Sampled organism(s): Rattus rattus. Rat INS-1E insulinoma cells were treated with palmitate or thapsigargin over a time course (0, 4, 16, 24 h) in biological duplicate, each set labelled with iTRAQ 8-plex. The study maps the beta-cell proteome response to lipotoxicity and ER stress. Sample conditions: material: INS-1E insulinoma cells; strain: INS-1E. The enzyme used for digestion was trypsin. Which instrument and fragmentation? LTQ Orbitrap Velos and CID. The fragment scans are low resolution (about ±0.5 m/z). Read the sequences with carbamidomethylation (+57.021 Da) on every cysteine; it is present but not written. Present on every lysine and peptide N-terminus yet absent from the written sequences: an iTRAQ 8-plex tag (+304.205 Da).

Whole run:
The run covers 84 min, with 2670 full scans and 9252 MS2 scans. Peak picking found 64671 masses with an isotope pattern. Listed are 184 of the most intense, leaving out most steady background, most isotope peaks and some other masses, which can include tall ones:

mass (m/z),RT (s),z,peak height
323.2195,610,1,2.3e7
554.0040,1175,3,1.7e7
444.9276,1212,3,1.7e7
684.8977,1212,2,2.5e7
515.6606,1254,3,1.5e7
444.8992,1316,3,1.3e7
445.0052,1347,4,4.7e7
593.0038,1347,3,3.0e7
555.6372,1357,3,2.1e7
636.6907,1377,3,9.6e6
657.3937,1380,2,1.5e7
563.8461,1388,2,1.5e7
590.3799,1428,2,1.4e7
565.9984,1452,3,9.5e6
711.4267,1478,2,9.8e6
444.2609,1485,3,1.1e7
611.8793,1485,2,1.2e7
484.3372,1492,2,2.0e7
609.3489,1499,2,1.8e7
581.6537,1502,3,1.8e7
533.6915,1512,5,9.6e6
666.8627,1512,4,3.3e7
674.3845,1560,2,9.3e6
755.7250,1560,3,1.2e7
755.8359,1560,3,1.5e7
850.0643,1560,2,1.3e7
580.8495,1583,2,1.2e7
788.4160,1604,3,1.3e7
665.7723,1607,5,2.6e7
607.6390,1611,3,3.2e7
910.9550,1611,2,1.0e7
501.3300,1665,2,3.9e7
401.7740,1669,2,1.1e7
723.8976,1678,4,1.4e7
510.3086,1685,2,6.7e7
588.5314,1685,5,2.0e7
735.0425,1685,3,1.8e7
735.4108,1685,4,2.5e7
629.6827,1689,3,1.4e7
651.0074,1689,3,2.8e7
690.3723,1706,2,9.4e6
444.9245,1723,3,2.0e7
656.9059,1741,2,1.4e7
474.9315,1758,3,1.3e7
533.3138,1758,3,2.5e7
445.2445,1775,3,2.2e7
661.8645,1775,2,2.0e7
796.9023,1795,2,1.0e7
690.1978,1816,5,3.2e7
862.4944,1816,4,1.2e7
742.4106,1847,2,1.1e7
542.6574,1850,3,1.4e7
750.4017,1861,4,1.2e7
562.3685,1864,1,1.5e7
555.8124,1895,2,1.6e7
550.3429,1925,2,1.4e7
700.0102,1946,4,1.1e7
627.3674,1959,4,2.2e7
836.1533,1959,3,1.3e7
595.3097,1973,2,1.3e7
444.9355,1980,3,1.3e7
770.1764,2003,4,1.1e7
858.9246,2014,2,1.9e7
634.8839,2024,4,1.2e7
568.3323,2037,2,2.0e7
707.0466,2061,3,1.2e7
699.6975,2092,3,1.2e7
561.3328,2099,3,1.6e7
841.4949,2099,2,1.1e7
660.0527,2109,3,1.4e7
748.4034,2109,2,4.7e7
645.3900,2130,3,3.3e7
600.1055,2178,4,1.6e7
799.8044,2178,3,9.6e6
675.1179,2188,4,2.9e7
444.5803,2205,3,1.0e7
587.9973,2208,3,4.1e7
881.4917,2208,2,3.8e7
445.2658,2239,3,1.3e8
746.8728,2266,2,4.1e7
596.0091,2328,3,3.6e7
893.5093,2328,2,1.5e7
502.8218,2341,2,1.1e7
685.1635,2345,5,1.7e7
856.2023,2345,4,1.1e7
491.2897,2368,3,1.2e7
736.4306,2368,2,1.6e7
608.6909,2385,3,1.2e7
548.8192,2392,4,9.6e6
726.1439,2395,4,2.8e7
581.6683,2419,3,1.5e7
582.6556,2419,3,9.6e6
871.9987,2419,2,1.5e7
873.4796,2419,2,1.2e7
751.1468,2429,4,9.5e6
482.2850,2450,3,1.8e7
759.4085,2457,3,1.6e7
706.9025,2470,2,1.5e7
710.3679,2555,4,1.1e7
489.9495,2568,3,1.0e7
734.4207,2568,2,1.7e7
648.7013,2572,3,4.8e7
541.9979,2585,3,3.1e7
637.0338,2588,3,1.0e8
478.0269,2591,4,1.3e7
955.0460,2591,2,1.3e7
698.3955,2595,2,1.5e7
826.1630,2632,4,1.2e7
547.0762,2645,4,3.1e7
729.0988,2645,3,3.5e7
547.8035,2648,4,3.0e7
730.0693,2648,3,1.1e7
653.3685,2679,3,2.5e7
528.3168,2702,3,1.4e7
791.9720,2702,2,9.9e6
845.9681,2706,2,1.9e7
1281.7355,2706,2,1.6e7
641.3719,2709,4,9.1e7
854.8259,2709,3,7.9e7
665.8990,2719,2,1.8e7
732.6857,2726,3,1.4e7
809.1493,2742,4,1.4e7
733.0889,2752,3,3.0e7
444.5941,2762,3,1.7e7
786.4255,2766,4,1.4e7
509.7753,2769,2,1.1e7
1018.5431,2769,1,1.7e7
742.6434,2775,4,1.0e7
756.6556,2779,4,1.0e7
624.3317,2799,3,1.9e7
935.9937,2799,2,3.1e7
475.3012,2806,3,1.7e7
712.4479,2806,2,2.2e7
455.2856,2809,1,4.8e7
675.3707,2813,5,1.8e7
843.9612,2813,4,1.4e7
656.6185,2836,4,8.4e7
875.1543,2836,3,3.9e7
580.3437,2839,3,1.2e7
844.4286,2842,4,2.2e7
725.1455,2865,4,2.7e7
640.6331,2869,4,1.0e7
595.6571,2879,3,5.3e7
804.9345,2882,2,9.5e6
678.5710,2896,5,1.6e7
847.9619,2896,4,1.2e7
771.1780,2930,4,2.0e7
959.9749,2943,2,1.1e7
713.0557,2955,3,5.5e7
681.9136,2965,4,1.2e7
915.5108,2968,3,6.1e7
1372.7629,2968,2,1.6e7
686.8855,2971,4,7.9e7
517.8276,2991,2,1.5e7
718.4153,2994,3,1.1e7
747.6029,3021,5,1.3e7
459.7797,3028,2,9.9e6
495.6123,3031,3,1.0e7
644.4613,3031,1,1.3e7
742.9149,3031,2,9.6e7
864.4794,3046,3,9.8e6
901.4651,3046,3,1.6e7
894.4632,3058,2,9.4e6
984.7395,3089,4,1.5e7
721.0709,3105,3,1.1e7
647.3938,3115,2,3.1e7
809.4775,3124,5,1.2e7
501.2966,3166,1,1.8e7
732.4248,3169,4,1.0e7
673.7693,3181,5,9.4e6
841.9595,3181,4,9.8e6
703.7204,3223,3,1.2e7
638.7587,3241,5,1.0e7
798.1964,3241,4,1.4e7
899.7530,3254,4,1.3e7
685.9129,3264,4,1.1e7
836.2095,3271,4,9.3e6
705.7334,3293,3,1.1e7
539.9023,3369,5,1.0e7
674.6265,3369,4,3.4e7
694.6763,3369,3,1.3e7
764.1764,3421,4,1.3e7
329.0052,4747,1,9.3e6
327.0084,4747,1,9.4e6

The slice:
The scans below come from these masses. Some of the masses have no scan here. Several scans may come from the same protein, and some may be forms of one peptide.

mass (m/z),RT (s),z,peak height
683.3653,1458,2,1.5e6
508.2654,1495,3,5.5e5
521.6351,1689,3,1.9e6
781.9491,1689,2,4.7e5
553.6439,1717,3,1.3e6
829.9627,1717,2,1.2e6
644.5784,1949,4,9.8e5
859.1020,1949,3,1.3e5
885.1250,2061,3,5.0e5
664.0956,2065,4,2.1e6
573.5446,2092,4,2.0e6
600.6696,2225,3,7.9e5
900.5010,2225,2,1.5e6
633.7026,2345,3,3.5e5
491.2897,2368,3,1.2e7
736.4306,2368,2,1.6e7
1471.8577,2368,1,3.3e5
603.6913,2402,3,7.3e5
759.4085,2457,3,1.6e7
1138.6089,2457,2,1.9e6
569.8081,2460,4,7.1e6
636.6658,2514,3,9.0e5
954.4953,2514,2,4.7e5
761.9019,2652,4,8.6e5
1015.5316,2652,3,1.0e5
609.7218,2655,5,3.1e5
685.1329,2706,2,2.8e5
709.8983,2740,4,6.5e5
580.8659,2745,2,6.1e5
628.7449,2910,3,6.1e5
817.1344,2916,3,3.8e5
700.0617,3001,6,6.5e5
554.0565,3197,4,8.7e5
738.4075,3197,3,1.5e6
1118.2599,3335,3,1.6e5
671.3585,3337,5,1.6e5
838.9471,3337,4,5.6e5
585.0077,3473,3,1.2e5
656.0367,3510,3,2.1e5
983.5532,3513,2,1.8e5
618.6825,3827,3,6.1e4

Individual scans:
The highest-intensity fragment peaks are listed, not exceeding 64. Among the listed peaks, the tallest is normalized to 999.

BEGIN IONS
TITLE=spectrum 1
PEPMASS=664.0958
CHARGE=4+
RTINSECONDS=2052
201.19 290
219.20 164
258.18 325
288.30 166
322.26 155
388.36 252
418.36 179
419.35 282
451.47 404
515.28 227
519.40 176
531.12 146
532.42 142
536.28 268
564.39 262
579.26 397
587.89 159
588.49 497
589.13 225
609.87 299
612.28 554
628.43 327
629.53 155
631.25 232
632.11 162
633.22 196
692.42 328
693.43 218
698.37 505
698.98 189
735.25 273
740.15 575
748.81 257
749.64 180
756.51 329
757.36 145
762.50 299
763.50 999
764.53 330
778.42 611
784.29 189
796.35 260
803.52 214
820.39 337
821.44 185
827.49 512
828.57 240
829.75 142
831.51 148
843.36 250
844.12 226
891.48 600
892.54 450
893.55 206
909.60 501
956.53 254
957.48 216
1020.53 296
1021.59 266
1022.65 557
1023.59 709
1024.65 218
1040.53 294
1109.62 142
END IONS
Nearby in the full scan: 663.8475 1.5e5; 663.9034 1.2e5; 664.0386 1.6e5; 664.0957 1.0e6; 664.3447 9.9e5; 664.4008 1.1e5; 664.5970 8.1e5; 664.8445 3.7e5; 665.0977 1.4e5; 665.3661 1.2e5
Shortlist:
1. TLEDEAKTHEAQIQEM[Oxidation]R | near certain
Source protein: Myosin-9 (Myh9, Q62812, Rattus norvegicus)
Marked peaks:
- b4, 763.50
- b15^3, 778.42
- y7, 891.48
- b8-18^2, 740.15
- b11^3, 612.28
- b16^3, 827.49
- b7^2, 698.37
- y4 or y9^2, 579.26
- y6, 820.39
- b4+i, 764.53
- y5, 692.42
- y8, 1020.53
- y6+i, 821.44
- b2, 519.40
- y2, 322.26

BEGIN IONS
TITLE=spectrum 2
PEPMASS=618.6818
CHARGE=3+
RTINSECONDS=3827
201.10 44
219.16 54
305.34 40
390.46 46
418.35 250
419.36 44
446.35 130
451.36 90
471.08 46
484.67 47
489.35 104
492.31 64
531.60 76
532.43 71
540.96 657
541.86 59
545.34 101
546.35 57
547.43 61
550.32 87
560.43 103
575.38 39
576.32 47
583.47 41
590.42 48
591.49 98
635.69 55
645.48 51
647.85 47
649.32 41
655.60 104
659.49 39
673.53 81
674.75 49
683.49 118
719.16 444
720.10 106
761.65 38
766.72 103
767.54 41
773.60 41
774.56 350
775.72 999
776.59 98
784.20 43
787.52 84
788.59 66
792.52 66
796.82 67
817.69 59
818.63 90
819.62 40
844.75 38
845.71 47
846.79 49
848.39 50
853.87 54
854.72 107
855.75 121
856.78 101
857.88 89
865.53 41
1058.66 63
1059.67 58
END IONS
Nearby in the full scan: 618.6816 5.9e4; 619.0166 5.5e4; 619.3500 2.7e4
Shortlist:
1. LAAVDATVNQVLASR plus a sodium ion in place of a proton (+21.982 Da), site not determined | very likely
Source protein: Protein disulfide-isomerase A6 (Pdia6, Q63081, Rattus norvegicus)
Marked peaks:
- y14^2, 719.16
- b1, 418.35
- y4, 446.35
- y13^2, 683.49
- b10^2, 655.60
- b2, 489.35
- b3, 560.43
- y5, 545.34
- b9^2, 591.49
- y7, 787.52
- y6, 673.53
- y10, 1058.66
- y12^2, 647.85
- b1+i, 419.36
- b4, 659.49
- b12^2, 761.65

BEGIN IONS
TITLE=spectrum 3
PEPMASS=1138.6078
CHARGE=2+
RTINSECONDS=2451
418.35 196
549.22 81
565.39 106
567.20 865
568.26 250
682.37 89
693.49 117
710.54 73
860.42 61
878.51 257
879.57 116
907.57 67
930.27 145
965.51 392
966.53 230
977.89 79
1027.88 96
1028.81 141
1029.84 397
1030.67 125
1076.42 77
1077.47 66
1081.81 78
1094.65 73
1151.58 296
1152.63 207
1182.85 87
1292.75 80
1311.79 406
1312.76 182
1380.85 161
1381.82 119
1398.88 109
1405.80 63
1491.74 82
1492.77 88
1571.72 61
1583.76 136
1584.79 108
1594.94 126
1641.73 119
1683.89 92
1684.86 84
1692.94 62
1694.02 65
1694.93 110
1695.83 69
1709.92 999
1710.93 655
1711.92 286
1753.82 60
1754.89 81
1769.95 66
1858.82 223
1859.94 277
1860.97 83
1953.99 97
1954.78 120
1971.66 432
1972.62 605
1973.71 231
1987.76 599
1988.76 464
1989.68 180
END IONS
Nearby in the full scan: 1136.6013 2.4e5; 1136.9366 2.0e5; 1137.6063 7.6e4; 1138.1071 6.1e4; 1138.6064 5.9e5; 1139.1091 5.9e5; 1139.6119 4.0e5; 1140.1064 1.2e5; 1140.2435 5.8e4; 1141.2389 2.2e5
Shortlist:
1. IFQKGESPVDYDGGR | near certain
Source protein: Protein disulfide-isomerase A6 (Pdia6, Q63081, Rattus norvegicus)
Marked peaks:
- b10, 1709.92
- y5, 567.20
- b10+i, 1710.93
- b6, 1311.79
- y9, 965.51
- y11, 1151.58
- y14+i, 1859.94
- y8, 878.51
- y5+i, 568.26
- y9+i, 966.53
- y14, 1858.82
- y11+i, 1152.63
- b1, 418.35
- b6+i, 1312.76
- b7-18, 1380.85
- y14^2, 930.27
- y12, 1583.76
- b9, 1594.94
- b3, 693.49
- y8+i, 879.57
- y13-17, 1694.93
- b7, 1398.88
- y12+i, 1584.79
- b2, 565.39
- y6, 682.37
- b5, 1182.85
- y5-18, 549.22
- y10-18, 1076.42
- y10, 1094.65
- y13-17+i, 1695.83
- b10-17, 1692.94
- y8-18, 860.42

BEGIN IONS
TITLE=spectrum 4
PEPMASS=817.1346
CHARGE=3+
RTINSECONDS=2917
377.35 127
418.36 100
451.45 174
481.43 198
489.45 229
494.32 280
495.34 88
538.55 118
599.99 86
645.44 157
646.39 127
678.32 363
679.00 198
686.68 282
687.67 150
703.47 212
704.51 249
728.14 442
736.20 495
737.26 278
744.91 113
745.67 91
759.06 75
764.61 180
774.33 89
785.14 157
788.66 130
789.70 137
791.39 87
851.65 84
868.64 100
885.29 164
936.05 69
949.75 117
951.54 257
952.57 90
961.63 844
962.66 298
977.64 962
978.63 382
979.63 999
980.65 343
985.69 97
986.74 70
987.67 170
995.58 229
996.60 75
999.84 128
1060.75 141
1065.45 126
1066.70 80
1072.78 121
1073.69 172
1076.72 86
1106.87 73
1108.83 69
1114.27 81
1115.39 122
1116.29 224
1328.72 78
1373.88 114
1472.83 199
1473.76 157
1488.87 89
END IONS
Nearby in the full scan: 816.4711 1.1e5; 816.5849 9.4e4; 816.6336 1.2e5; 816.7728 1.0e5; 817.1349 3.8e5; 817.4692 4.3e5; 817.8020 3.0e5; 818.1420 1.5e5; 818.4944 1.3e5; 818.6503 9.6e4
Shortlist: none found

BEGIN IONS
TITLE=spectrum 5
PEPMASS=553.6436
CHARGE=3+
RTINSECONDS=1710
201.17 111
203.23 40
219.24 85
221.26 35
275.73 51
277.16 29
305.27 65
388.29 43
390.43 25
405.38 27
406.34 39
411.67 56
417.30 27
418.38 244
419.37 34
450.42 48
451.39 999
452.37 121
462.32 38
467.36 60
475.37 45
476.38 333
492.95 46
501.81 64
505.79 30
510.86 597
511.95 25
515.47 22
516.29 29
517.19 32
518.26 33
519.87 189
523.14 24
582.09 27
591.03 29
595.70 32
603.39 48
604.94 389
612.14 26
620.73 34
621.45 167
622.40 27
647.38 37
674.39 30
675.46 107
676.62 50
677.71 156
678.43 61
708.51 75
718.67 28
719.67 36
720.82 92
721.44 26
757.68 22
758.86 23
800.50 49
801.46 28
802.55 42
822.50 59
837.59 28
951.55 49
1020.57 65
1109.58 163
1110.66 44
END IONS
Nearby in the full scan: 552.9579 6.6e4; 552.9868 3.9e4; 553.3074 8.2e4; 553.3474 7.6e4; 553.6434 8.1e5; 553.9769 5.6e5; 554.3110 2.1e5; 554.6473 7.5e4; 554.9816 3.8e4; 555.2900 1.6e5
Shortlist:
1. LQEM[Oxidation]ESAVK | near certain
Source protein: Myosin-9 (Myh9, Q62812, Rattus norvegicus)
Marked peaks:
- y1, 451.39
- b6-18^2, 510.86
- b8^2, 604.94
- b5^2, 476.38
- b1, 418.38
- b6^2, 519.87
- y3, 621.45
- b7, 1109.58
- y1+i, 452.37
- b3, 675.46
- y4, 708.51
- b6-18, 1020.57
- b4, 822.50
- b3+i, 676.62
- b5, 951.55
- y6^2, 492.95
- b7+i, 1110.66
- y5, 837.59
- y3+i, 622.40
- a1, 390.43

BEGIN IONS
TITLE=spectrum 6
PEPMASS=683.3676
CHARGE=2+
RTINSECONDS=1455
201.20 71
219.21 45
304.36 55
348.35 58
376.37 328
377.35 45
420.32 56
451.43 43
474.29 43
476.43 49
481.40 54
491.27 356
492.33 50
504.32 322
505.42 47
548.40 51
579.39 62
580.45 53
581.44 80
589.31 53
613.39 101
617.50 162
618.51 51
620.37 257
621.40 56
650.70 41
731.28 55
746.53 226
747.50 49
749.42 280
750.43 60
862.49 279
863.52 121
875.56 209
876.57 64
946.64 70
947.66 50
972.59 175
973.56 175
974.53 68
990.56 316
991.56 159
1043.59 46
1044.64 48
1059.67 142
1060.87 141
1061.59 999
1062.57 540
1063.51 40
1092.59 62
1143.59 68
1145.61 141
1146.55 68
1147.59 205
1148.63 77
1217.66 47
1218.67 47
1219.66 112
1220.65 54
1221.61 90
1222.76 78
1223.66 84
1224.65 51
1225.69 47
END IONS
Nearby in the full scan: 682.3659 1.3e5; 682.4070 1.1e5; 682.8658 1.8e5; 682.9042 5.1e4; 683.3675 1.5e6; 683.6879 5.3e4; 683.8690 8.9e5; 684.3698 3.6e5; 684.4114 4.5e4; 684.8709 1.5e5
Shortlist:
1. AQLEEASSAR | near certain
Source protein: Alpha-internexin (Ina, P23565, Rattus norvegicus)
Marked peaks:
- y5, 491.27
- b1, 376.37
- b2, 504.32
- y9, 990.56
- y7, 749.42
- y8, 862.49
- y6, 620.37
- b4, 746.53
- b5, 875.56
- y9-18, 972.59
- b3, 617.50
- y9+i, 991.56
- y8+i, 863.52
- b6, 946.64
- b5+i, 876.57
- y7+i, 750.43
- a1, 348.35
- y6+i, 621.40
- y4, 420.32
- b3+i, 618.51
- b6+i, 947.66
- y5+i, 492.33
- b4+i, 747.50
- a2, 476.43
- b2+i, 505.42
- b1+i, 377.35
- y5-17, 474.29

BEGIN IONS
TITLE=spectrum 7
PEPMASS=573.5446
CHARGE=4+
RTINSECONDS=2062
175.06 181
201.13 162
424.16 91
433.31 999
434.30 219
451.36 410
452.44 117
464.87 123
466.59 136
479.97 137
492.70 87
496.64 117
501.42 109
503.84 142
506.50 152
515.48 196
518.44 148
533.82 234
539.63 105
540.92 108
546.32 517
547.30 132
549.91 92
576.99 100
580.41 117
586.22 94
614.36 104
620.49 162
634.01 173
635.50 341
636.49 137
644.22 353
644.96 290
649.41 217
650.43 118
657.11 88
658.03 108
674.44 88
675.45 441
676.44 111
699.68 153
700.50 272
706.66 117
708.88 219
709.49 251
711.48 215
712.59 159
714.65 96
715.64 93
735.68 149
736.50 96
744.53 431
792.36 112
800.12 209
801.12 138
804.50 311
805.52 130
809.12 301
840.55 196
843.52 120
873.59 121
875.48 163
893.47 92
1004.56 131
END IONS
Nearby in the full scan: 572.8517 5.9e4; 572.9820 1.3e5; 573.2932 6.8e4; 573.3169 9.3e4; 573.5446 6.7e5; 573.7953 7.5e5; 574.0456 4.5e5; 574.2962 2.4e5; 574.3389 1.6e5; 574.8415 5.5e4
Shortlist:
1. QLEEAEEEAQRANASRR | near certain
Source protein: Myosin-9 (Myh9, Q62812, Rattus norvegicus)
Marked peaks:
- b1, 433.31
- b2, 546.32
- b3, 675.45
- y13^2, 744.53
- y11^2, 644.22
- y11-18^2, 635.50
- b4, 804.50
- y14^2, 809.12
- b1+i, 434.30
- y12^2, 708.88
- y9^2, 515.48
- y1, 175.06
- b5, 875.48
- a2, 518.44
- y8^2, 479.97
- b2+i, 547.30
- b6, 1004.56
- b4+i, 805.52
- y15^2, 873.59
- b3+i, 676.44
- y6, 674.44

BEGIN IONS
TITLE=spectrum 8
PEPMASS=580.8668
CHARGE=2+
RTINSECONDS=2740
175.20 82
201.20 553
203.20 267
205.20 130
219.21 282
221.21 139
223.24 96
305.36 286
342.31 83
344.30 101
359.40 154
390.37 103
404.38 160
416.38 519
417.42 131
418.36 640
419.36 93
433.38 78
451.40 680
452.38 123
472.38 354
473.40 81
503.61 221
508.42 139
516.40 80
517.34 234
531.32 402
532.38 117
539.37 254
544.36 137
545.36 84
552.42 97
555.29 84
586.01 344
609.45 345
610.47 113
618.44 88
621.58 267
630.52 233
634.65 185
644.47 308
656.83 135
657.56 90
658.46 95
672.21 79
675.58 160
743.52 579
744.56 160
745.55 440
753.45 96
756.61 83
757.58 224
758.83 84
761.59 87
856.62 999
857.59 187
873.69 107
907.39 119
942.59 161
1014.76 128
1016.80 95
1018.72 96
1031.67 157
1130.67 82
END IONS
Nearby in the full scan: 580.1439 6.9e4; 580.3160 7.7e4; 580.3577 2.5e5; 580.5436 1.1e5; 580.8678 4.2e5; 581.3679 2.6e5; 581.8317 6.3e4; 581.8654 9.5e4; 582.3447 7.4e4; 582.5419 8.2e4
Shortlist:
1. LVLDQLR | very likely
Source protein: Myosin-9 (Myh9, Q62812, Rattus norvegicus) (or a close relative)
Marked peaks:
- b1, 418.36
- y6, 743.52
- y3, 416.38
- b4, 745.55
- y4, 531.32
- y5, 644.47
- b2, 517.34
- b3, 630.52
- y6+i, 744.56
- y3+i, 417.42
- y4+i, 532.38
- b5, 873.69
- a1, 390.37
- b1+i, 419.36
- y1, 175.20

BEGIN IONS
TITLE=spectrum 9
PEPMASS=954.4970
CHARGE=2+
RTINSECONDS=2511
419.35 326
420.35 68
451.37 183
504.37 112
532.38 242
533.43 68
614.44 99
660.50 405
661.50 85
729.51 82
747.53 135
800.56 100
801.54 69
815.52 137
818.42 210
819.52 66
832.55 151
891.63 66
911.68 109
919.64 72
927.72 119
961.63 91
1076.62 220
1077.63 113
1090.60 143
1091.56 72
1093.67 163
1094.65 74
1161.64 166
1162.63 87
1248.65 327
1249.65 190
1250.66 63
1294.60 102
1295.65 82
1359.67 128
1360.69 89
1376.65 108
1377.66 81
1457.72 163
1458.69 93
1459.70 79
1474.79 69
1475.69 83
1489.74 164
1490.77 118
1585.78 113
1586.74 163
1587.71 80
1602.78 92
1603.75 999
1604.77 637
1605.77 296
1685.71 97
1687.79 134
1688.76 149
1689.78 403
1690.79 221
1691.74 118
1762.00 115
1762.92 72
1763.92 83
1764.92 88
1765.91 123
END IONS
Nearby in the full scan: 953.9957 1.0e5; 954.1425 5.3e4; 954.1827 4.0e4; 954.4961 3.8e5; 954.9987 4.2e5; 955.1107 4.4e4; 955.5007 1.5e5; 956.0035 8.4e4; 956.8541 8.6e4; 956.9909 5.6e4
Shortlist:
1. NLQSAEEW[Dioxidation]YK | very likely
Source protein: Alpha-internexin (Ina, P23565, Rattus norvegicus)
Marked peaks:
- b3, 660.50
- y7, 1248.65
- b1, 419.35
- b2, 532.38
- b7, 1076.62
- b5, 818.42
- y7+i, 1249.65
- y1, 451.37
- y6, 1161.64
- y9, 1489.74
- b9, 1457.72
- y3, 832.55
- y5, 1090.60
- y3-17, 815.52
- b4, 747.53
- y8-17, 1359.67
- y9+i, 1490.77
- b7+i, 1077.63
- a2, 504.37
- y8, 1376.65
- b8, 1294.60
- b5-18, 800.56
- y2, 614.44
- b9+i, 1458.69
- y4, 961.63
- y8-17+i, 1360.69
- y6+i, 1162.63
- b3+i, 661.50
- b4-18, 729.51
- b8+i, 1295.65
- y8+i, 1377.66
- y5+i, 1091.56
- a6, 919.64
- b2+i, 533.43
- b1+i, 420.35
- b5+i, 819.52

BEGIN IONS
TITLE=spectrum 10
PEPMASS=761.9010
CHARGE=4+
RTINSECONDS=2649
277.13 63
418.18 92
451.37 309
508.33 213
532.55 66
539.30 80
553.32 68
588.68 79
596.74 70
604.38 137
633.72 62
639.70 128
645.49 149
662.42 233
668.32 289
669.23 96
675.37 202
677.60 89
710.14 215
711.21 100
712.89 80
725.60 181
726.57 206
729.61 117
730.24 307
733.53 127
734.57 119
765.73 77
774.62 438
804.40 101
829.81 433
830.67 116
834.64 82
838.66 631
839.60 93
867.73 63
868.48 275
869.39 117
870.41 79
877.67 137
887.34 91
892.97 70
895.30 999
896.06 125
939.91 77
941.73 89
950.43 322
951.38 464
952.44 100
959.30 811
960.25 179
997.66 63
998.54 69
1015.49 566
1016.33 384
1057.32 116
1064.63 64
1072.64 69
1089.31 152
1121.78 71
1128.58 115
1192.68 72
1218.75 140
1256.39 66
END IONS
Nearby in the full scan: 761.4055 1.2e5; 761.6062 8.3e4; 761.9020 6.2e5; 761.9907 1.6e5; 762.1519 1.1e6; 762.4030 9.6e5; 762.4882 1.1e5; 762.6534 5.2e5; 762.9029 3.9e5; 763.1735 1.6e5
Shortlist:
1. SM[Oxidation]EAEM[Oxidation]IQLQEELAAAERAKR | near certain
Source protein: Myosin-9 (Myh9, Q62812, Rattus norvegicus)
Marked peaks:
- y13^2, 895.30
- y14^2, 959.30
- y12^2, 838.66
- b6 or y15^2, 1015.49
- y11^2, 774.62
- b3, 668.32
- b5, 868.48
- y10^2, 710.14
- y16^3, 726.57
- y16^2, 1089.31
- y9^2, 645.49
- b5+i, 869.39
- b7, 1128.58
- b3+i, 669.23
- y15^3, 677.60
- y4, 834.64
- b2, 539.30

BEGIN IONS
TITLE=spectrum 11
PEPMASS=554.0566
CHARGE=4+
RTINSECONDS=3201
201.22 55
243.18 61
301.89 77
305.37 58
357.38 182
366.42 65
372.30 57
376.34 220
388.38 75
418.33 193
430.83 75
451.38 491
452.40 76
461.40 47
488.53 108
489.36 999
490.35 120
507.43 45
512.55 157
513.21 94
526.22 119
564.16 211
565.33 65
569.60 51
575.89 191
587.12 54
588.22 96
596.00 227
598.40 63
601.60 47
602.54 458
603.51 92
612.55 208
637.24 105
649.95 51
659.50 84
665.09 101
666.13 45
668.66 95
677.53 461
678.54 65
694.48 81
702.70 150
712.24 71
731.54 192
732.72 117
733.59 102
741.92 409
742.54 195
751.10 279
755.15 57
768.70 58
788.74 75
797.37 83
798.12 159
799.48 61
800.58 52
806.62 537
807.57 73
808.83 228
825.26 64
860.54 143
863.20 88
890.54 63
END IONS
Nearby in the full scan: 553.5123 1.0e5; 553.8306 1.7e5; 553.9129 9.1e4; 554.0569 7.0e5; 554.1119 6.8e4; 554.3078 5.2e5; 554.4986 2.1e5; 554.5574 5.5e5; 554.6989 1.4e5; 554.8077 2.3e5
Shortlist:
1. AIIEEYLHLNDM[Oxidation]K | near certain
Source protein: Eukaryotic translation initiation factor 4 gamma 1 (Eif4g1, D3ZU13, Rattus norvegicus)
Marked peaks:
- b2, 489.36
- y10^2, 806.62
- y1, 451.38
- y8^2, 677.53
- b3, 602.54
- y9^2, 741.92
- b10^2, 751.10
- b11^2, 808.83
- y7^2, 596.00
- b1, 376.34
- b4, 731.54
- y11^3, 575.89
- y3^2, 357.38
- b6^2, 512.55
- b5, 860.54
- b2+i, 490.35
- b4+i, 732.72
- b3+i, 603.51
- y11^2, 863.20
- y1+i, 452.40
- y2, 598.40
- a2, 461.40

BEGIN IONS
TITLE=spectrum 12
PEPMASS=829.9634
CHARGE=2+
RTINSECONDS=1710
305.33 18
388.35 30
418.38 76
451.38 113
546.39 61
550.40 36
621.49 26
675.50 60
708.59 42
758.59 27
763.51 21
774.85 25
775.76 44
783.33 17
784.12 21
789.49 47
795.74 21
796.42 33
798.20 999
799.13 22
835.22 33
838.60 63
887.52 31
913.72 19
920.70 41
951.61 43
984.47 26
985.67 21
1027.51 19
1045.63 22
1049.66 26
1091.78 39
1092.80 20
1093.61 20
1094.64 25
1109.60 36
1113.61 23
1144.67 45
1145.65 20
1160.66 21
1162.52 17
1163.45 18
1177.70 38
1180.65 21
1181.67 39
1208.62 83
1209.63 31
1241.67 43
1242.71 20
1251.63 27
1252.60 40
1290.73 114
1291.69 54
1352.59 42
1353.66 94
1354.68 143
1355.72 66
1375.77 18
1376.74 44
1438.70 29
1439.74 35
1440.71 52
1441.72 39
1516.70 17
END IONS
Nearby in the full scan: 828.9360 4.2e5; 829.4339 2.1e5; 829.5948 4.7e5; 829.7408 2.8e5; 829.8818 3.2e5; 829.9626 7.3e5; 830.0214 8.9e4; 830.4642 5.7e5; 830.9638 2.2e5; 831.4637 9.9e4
The same neutral mass as scan 5, at another charge and at about the same time. The peaks in common include that scan's b1, b3, b5, b7, y1, y3 and y4.
Shortlist:
1. LQEM[Oxidation]ESAVK | near certain
Source protein: Myosin-9 (Myh9, Q62812, Rattus norvegicus)
Marked peaks:
- y1, 451.38
- b8, 1208.62
- b1, 418.38
- b2, 546.39
- b3, 675.50
- b5, 951.61
- y8, 1241.67
- y4, 708.59
- y2, 550.40
- b7, 1109.60
- b8+i, 1209.63
- y3, 621.49
- y7, 1113.61
- a8, 1180.65
- y8+i, 1242.71

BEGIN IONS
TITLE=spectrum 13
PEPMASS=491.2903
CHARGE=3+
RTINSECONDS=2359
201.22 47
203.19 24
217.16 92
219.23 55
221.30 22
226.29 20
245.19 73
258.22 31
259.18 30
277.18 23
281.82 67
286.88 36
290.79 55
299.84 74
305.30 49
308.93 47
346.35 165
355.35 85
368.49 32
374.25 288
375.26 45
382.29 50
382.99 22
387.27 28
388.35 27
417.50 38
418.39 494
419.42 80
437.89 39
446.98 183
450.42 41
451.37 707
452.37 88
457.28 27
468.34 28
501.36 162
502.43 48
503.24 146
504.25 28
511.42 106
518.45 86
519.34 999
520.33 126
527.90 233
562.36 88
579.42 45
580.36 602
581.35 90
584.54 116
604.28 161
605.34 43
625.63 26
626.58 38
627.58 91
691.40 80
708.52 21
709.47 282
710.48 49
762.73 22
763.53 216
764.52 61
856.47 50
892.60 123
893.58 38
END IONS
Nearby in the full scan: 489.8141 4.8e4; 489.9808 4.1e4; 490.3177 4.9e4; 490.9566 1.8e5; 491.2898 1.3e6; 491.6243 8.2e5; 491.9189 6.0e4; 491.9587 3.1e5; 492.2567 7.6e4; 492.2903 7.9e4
Shortlist:
1. ITPFEEK | near certain
Source protein: Malate dehydrogenase, mitochondrial (Mdh2, P04636, Rattus norvegicus)
Marked peaks:
- b2, 519.34
- y1, 451.37
- y2, 580.36
- b1, 418.39
- y3, 709.47
- y6^2, 527.90
- b4, 763.53
- b5^2, 446.98
- b2-18, 501.36
- b2+i, 520.33
- b5, 892.60
- b6^2, 511.42
- y2+i, 581.35
- y1+i, 452.37
- y2-18, 562.36
- y3^2, 355.35
- b1+i, 419.42
- y3-18, 691.40
- b4+i, 764.52
- y4, 856.47
- b4^2, 382.29
- y3+i, 710.48
- b2-18+i, 502.43
- b5+i, 893.58

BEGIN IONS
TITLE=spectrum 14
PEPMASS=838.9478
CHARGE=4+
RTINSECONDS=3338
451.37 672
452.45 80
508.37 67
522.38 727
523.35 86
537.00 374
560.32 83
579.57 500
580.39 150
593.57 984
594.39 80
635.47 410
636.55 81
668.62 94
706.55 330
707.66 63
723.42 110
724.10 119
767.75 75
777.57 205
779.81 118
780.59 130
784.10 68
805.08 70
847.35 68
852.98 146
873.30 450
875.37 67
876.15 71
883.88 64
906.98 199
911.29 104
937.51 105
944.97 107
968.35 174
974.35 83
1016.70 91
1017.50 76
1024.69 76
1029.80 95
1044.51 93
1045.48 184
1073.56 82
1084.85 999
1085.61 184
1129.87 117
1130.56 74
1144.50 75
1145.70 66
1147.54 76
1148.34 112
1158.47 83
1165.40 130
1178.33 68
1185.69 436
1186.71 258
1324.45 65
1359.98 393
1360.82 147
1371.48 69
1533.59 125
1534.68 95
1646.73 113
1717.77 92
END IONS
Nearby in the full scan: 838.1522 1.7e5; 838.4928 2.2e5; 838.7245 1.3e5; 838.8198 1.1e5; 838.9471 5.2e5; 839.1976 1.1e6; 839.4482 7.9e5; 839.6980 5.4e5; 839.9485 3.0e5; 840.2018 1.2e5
Shortlist:
1. HLLSLM[Oxidation]GIPYLDAPSEAEASCAALAK | near certain
Source protein: Flap endonuclease 1 (Fen1, Q5XIP6, Rattus norvegicus)
Marked peaks:
- y18^2, 1084.85
- b8^2, 593.57
- y2, 522.38
- y1, 451.37
- b13^2, 873.30
- b8, 1185.69
- y3, 635.47
- b23^2, 1359.98
- b7^2, 537.00
- y4, 706.55
- b8+i, 1186.71
- y5, 777.57
- b19^2, 1165.40
- b18^2, 1129.87
- b10^2, 723.42
- y6, 937.51
- b16^2, 1029.80
- b3, 668.62
- y2+i, 523.35
- y3+i, 636.55
- y1+i, 452.45
- y7, 1024.69
- y13^2, 805.08
- b6^2, 508.37
- b22^2, 1324.45
- y4+i, 707.66

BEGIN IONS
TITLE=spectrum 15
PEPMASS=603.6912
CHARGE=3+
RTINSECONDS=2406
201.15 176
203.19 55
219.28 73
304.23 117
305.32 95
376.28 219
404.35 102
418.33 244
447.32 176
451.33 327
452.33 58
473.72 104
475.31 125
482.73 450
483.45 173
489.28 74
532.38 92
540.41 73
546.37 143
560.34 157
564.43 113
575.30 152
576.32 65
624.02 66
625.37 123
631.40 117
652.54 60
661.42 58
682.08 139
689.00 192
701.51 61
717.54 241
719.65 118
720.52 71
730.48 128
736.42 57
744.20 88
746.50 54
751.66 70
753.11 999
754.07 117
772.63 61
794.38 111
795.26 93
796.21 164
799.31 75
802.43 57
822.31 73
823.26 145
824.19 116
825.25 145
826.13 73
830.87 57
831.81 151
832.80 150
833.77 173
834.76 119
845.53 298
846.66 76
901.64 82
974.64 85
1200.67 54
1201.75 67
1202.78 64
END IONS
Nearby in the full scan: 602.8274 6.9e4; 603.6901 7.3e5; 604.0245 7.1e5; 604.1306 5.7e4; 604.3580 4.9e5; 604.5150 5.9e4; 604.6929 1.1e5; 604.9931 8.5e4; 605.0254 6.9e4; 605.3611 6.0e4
Shortlist:
1. AALAVDEVERK | near certain
Source protein: Eukaryotic translation initiation factor 4 gamma 1 (Eif4g1, D3ZU13, Rattus norvegicus)
Marked peaks:
- y5^2, 482.73
- y1, 451.33
- b6, 845.53
- y4^2, 418.33
- y10^2, 717.54
- b1, 376.28
- b2, 447.32
- b3, 560.34
- y9^2, 682.08
- b5, 730.48
- y8^2, 625.37
- y2^2, 304.23
- b4, 631.40
- a3, 532.38
- b7, 974.64
- b6+i, 846.66
- y6^2, 540.41
- y1+i, 452.33
- y3, 736.42

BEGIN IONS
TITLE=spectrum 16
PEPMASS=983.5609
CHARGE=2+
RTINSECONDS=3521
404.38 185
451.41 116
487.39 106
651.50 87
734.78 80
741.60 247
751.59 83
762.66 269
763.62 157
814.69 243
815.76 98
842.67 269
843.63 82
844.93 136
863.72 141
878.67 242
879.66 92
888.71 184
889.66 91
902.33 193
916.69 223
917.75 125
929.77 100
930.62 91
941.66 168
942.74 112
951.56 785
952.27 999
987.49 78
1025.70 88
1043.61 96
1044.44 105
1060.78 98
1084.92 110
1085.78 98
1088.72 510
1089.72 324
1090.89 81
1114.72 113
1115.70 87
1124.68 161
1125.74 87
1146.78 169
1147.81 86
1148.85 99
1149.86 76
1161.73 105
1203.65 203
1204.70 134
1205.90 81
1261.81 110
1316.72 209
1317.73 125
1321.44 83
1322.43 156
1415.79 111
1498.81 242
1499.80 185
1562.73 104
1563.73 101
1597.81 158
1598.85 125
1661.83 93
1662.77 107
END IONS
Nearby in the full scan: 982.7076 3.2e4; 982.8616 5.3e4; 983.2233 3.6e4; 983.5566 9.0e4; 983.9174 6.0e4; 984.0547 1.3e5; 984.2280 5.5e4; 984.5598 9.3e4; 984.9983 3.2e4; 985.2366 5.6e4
Shortlist:
1. VM[Oxidation]VLDFVTPTPLGTR | very likely
Source protein: Thioredoxin reductase 1, cytoplasmic (Txnrd1, O89049, Rattus norvegicus)
Marked peaks:
- y10, 1088.72
- y10+i, 1089.72
- y8, 842.67
- y7, 741.60
- b5, 878.67
- y12, 1316.72
- y11, 1203.65
- b1, 404.38
- y9, 941.66
- b7, 1124.68
- y11+i, 1204.70
- y12+i, 1317.73
- y9+i, 942.74
- y13, 1415.79
- y14, 1562.73
- y14+i, 1563.73
- b5+i, 879.66
- b6, 1025.70
- b7+i, 1125.74
- y8+i, 843.63

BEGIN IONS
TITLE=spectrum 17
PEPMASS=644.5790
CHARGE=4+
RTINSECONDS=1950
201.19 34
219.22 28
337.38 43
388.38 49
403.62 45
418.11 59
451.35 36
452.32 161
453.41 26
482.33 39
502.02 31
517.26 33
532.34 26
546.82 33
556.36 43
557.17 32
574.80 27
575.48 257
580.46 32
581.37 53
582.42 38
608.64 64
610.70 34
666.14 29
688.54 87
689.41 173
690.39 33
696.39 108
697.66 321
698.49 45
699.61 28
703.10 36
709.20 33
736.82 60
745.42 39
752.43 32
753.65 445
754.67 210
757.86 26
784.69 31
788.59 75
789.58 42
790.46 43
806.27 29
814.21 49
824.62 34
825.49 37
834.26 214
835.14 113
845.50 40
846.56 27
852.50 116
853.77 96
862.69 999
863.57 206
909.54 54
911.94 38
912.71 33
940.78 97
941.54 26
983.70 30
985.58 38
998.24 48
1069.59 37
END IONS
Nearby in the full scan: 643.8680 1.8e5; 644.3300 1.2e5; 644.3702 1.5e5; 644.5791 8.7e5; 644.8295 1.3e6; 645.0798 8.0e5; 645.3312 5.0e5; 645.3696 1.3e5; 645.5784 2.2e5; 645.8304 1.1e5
Shortlist:
1. M[Oxidation]EDGVGCLETAEEAKRR | near certain
Source protein: Myosin-9 (Myh9, Q62812, Rattus norvegicus)
Marked peaks:
- y12^2, 862.69
- y10^2 or b4, 753.65
- y9^2, 697.66
- y12^3, 575.48
- y11^2, 834.26
- b1, 452.32
- b5, 852.50
- b3, 696.39
- y14^2, 940.78
- y12-18^2, 853.77
- y9-18^2, 688.54
- b6, 909.54
- b2, 581.37
- y15^2, 998.24
- b7, 1069.59
- b1+i, 453.41

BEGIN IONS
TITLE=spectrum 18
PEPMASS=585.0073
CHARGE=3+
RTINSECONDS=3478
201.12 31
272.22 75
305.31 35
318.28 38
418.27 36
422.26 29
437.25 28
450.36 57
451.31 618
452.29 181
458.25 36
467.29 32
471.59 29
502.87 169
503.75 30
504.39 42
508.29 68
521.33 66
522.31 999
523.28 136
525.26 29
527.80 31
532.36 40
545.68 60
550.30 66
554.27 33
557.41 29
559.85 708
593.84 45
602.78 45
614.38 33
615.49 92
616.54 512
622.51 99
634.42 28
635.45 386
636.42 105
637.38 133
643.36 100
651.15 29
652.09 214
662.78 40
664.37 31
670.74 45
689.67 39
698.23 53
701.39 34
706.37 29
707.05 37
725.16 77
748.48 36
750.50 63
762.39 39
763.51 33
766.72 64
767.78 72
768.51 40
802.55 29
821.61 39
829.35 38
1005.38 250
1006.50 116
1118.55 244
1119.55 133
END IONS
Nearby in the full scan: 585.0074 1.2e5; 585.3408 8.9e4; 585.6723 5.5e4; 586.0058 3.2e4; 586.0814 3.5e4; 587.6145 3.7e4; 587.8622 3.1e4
Shortlist:
1. FYFENLLAK | very likely
Source protein: Calcium/calmodulin-dependent protein kinase type II subunit beta (Camk2b, P08413, Rattus norvegicus)
Marked peaks:
- y2, 522.31
- b6^2, 559.85
- y1, 451.31
- b7^2, 616.54
- y3, 635.45
- b5, 1005.38
- b6, 1118.55
- b8^2, 652.09
- y2+i, 523.28
- b6+i, 1119.55
- b5+i, 1006.50
- y3+i, 636.42
- b2, 615.49
- y2-18, 504.39
- b3, 762.39
- y4, 748.48

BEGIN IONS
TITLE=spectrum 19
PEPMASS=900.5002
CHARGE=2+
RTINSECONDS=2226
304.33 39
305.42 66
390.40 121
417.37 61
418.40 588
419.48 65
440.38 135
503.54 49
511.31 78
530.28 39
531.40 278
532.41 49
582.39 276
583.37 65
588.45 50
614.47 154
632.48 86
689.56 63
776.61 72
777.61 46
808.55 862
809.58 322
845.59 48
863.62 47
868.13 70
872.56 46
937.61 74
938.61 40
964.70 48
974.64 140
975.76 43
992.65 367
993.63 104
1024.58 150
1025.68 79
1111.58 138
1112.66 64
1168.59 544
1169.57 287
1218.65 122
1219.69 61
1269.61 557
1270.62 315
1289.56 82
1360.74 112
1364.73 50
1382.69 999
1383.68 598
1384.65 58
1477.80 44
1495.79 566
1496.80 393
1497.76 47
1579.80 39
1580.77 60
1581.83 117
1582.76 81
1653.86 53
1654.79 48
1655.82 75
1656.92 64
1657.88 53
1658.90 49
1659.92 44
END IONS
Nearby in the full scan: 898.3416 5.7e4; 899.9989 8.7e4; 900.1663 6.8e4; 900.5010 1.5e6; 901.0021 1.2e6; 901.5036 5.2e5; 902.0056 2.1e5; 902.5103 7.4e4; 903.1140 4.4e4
Shortlist:
1. ILTGSSEPEAAPAPR | very likely
Source protein: ProSAAS (Pcsk1n, Q9QXU9, Rattus norvegicus)
Marked peaks:
- y14, 1382.69
- y8, 808.55
- y14+i, 1383.68
- b1, 418.40
- y13, 1269.61
- y12, 1168.59
- b7, 992.65
- y8+i, 809.58
- y13+i, 1270.62
- y12+i, 1169.57
- b2, 531.40
- y6, 582.39
- b3-18, 614.47
- y10, 1024.58
- b7-18, 974.64
- y11, 1111.58
- y4, 440.38
- b9, 1218.65
- a1, 390.40
- b11, 1360.74
- b7+i, 993.63
- b3, 632.48
- b10, 1289.56
- y10+i, 1025.68
- y5, 511.31
- y9, 937.61
- b5, 776.61
- y6+i, 583.37
- b1+i, 419.48
- y11+i, 1112.66
- b4, 689.56
- b9+i, 1219.69
- y14-18, 1364.73
- b2+i, 532.41
- a2, 503.54
- b6-18, 845.59
- a7, 964.70
- b6, 863.62
- b5+i, 777.61
- b7-18+i, 975.76
- y9+i, 938.61

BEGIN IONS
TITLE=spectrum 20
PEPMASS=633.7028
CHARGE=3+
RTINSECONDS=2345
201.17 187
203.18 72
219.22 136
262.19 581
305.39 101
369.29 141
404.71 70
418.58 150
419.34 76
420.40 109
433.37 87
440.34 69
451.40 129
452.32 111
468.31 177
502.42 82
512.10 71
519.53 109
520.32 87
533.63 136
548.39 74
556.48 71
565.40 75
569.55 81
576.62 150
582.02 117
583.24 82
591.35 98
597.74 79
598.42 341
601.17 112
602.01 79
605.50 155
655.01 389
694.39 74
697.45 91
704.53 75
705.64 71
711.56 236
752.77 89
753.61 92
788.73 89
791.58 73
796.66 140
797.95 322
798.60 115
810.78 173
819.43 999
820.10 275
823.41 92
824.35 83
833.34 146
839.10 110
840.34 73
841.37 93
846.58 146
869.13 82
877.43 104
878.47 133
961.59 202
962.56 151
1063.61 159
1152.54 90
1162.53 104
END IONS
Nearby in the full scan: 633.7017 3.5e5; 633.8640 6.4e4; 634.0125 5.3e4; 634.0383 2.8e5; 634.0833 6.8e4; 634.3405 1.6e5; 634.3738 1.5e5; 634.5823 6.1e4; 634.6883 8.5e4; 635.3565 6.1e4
Shortlist:
1. KVTEELLTDSR | near certain
Source protein: Signal recognition particle subunit SRP68 (Srp68, A0A8I6G2B2, Rattus norvegicus)
Marked peaks:
- b9^2, 819.43
- y2, 262.19
- b6^2, 655.01
- b5^2, 598.42
- b7^2, 711.56
- y9, 1063.61
- y7, 833.34
- b1^2, 369.29
- y10^2, 582.02
- y10, 1162.53
- y5, 591.35
- y6, 704.53

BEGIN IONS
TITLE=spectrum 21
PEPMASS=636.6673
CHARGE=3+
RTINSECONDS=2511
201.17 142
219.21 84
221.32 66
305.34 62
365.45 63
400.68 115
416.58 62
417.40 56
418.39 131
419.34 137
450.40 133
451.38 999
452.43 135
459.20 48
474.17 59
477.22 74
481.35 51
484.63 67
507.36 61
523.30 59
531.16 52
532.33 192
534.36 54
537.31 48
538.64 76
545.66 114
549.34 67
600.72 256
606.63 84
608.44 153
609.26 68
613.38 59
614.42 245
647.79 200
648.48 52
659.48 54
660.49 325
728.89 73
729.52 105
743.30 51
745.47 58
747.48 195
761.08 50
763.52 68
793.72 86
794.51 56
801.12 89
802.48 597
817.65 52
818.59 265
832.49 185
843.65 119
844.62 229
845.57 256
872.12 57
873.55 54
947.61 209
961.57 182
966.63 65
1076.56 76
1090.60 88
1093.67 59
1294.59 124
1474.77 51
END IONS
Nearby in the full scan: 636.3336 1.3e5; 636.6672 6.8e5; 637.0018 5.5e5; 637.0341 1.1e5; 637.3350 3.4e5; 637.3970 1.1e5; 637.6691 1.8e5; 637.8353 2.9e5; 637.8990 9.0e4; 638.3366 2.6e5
Same neutral mass as scan 9, in a different charge state and at about the same time. Shared peaks include that scan's b5, b7, b8, y1, y2, y3, y4 and y5.
Shortlist:
1. NLQSAEEW[Dioxidation]YK | very likely
Source protein: Alpha-internexin (Ina, P23565, Rattus norvegicus)
Marked peaks:
- y1, 451.38
- b3, 660.49
- b5, 818.59
- y2, 614.42
- b6, 947.61
- b8^2, 647.79
- b4, 747.48
- b2, 532.33
- y3, 832.49
- y4, 961.57
- b1, 419.34
- y1+i, 452.43
- b8, 1294.59
- y5^2, 545.66
- b4-18 or b9^2, 729.52
- y5, 1090.60
- b7, 1076.56
- y9^2, 745.47
- y4^2, 481.35

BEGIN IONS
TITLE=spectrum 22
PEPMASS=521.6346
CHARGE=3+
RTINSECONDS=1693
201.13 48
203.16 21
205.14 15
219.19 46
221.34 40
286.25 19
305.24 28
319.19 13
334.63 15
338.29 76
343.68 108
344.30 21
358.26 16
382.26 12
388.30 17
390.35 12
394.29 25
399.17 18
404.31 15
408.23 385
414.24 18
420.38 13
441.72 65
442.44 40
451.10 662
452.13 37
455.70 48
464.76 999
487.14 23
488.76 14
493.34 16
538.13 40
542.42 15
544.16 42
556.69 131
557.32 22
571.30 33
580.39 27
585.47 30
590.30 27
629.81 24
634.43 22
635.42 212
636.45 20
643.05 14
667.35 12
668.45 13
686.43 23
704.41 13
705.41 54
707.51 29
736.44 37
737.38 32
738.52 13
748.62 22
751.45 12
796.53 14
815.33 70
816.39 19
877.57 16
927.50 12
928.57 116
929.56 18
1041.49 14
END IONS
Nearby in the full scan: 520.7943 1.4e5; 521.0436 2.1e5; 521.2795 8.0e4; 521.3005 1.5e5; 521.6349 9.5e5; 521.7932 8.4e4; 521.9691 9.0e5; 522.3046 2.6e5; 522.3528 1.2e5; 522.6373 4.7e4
Shortlist:
1. HEDELLAK | near certain
Source protein: Myosin-9 (Myh9, Q62812, Rattus norvegicus)
Marked peaks:
- b5^2, 464.76
- y1, 451.10
- b4^2, 408.23
- y3, 635.42
- b7^2, 556.69
- b5, 928.57
- b3^2, 343.68
- b4, 815.33
- b1, 442.44
- y1+i, 452.13
- b2, 571.30
- b3, 686.43
- y4, 748.62
- y3+i, 636.45
- b4+i, 816.39
- b5+i, 929.56

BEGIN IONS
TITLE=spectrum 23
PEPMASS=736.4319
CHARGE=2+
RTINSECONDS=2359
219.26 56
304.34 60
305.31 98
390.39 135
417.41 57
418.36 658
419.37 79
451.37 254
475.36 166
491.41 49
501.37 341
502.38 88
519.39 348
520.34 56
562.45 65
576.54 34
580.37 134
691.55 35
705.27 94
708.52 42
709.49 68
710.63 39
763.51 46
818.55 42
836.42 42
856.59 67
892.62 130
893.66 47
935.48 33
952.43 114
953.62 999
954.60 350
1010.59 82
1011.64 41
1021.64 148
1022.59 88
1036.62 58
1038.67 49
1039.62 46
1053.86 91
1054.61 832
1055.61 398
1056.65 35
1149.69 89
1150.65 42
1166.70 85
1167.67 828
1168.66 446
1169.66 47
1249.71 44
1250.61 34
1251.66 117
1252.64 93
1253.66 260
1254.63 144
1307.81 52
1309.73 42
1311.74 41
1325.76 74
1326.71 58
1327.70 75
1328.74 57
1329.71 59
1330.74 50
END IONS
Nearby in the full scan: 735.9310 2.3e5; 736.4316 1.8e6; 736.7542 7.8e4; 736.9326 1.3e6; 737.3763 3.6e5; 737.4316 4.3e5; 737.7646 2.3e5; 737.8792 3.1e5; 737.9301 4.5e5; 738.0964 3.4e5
Same neutral mass as scan 13, at another charge and at about the same time. Recurring here: scan 13's b1, b2, b4, b5, y1, y2, y3 and y4.
Shortlist:
1. ITPFEEK | near certain
Source protein: Malate dehydrogenase, mitochondrial (Mdh2, P04636, Rattus norvegicus)
Marked peaks:
- y5, 953.62
- y6, 1054.61
- b1, 418.36
- y6+i, 1055.61
- y5+i, 954.60
- b2, 519.39
- b2-18, 501.37
- y1, 451.37
- b6, 1021.64
- a1, 390.39
- y2, 580.37
- b5, 892.62
- b2-18+i, 502.38
- b6+i, 1022.59
- b1+i, 419.37
- y3, 709.49
- y4, 856.59
- y2-18, 562.45
- y6-18, 1036.62
- b2+i, 520.34
- a2, 491.41
- b5+i, 893.66
- b4, 763.51
- y3+i, 710.63
- y5-18, 935.48

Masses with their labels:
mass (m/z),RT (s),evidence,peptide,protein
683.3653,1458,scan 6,AQLEEASSAR,Ina
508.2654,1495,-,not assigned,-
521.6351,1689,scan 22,HEDELLAK,Myh9
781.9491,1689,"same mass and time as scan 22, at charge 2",HEDELLAK,Myh9
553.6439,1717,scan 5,LQEM[Oxidation]ESAVK,Myh9
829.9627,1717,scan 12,LQEM[Oxidation]ESAVK,Myh9
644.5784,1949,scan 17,M[Oxidation]EDGVGCLETAEEAKRR,Myh9
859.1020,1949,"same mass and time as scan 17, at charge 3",M[Oxidation]EDGVGCLETAEEAKRR,Myh9
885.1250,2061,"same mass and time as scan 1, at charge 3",TLEDEAKTHEAQIQEM[Oxidation]R,Myh9
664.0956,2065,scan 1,TLEDEAKTHEAQIQEM[Oxidation]R,Myh9
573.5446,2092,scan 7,QLEEAEEEAQRANASRR,Myh9
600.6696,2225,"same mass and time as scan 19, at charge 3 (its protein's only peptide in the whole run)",ILTGSSEPEAAPAPR,Pcsk1n (rests on one peptide)
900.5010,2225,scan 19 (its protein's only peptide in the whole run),ILTGSSEPEAAPAPR,Pcsk1n (rests on one peptide)
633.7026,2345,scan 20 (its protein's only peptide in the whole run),KVTEELLTDSR,Srp68 (rests on one peptide)
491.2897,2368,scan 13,ITPFEEK,Mdh2
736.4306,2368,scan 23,ITPFEEK,Mdh2
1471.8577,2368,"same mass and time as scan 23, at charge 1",ITPFEEK,Mdh2
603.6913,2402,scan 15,AALAVDEVERK,Eif4g1
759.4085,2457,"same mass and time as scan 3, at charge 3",IFQKGESPVDYDGGR,Pdia6
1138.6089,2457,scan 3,IFQKGESPVDYDGGR,Pdia6
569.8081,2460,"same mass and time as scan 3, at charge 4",IFQKGESPVDYDGGR,Pdia6
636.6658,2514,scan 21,NLQSAEEW[Dioxidation]YK,Ina
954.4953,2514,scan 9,NLQSAEEW[Dioxidation]YK,Ina
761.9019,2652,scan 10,SM[Oxidation]EAEM[Oxidation]IQLQEELAAAERAKR,Myh9
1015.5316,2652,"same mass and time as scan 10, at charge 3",SM[Oxidation]EAEM[Oxidation]IQLQEELAAAERAKR,Myh9
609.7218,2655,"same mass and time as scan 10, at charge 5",SM[Oxidation]EAEM[Oxidation]IQLQEELAAAERAKR,Myh9
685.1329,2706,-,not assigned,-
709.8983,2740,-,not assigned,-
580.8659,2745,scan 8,LVLDQLR,Myh9 (or a close relative)
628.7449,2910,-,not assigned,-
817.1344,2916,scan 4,not assigned,-
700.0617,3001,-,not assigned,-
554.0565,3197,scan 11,AIIEEYLHLNDM[Oxidation]K,Eif4g1
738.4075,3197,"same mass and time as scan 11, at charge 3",AIIEEYLHLNDM[Oxidation]K,Eif4g1
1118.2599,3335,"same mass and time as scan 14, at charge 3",HLLSLM[Oxidation]GIPYLDAPSEAEASCAALAK,Fen1
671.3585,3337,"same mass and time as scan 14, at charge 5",HLLSLM[Oxidation]GIPYLDAPSEAEASCAALAK,Fen1
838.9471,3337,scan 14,HLLSLM[Oxidation]GIPYLDAPSEAEASCAALAK,Fen1
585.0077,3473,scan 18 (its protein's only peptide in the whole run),FYFENLLAK,Camk2b (rests on one peptide)
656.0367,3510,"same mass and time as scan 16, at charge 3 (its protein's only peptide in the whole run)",VM[Oxidation]VLDFVTPTPLGTR,Txnrd1 (rests on one peptide)
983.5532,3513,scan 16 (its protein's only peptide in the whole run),VM[Oxidation]VLDFVTPTPLGTR,Txnrd1 (rests on one peptide)
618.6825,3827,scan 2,"LAAVDATVNQVLASR and a sodium ion in place of a proton (+21.982 Da), position not fixed by the fragments",Pdia6

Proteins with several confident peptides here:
- Scans 1, 5, 7, 8, 10, 12, 17 and 22: 7 peptides of Myosin-9 (Myh9, Q62812, Rattus norvegicus). These scans cover residues 687-693, 843-850, 1175-1191, 1374-1390, 1678-1698, 1795-1803 and 1879-1895 of its 1961 residues. 1 of the peptides could also come from a close relative.
- Scans 2 and 3: 2 peptides of Protein disulfide-isomerase A6 (Pdia6, Q63081, Rattus norvegicus). These scans cover residues 217-231 and 242-256 of its 440 residues.
- Scans 6, 9 and 21: 2 peptides of Alpha-internexin (Ina, P23565, Rattus norvegicus). These scans cover residues 152-161 and 279-288 of its 505 residues.
- Scans 11 and 15: 2 peptides of Eukaryotic translation initiation factor 4 gamma 1 (Eif4g1, D3ZU13, Rattus norvegicus). These scans cover residues 1234-1244 and 1247-1259 of its 1599 residues.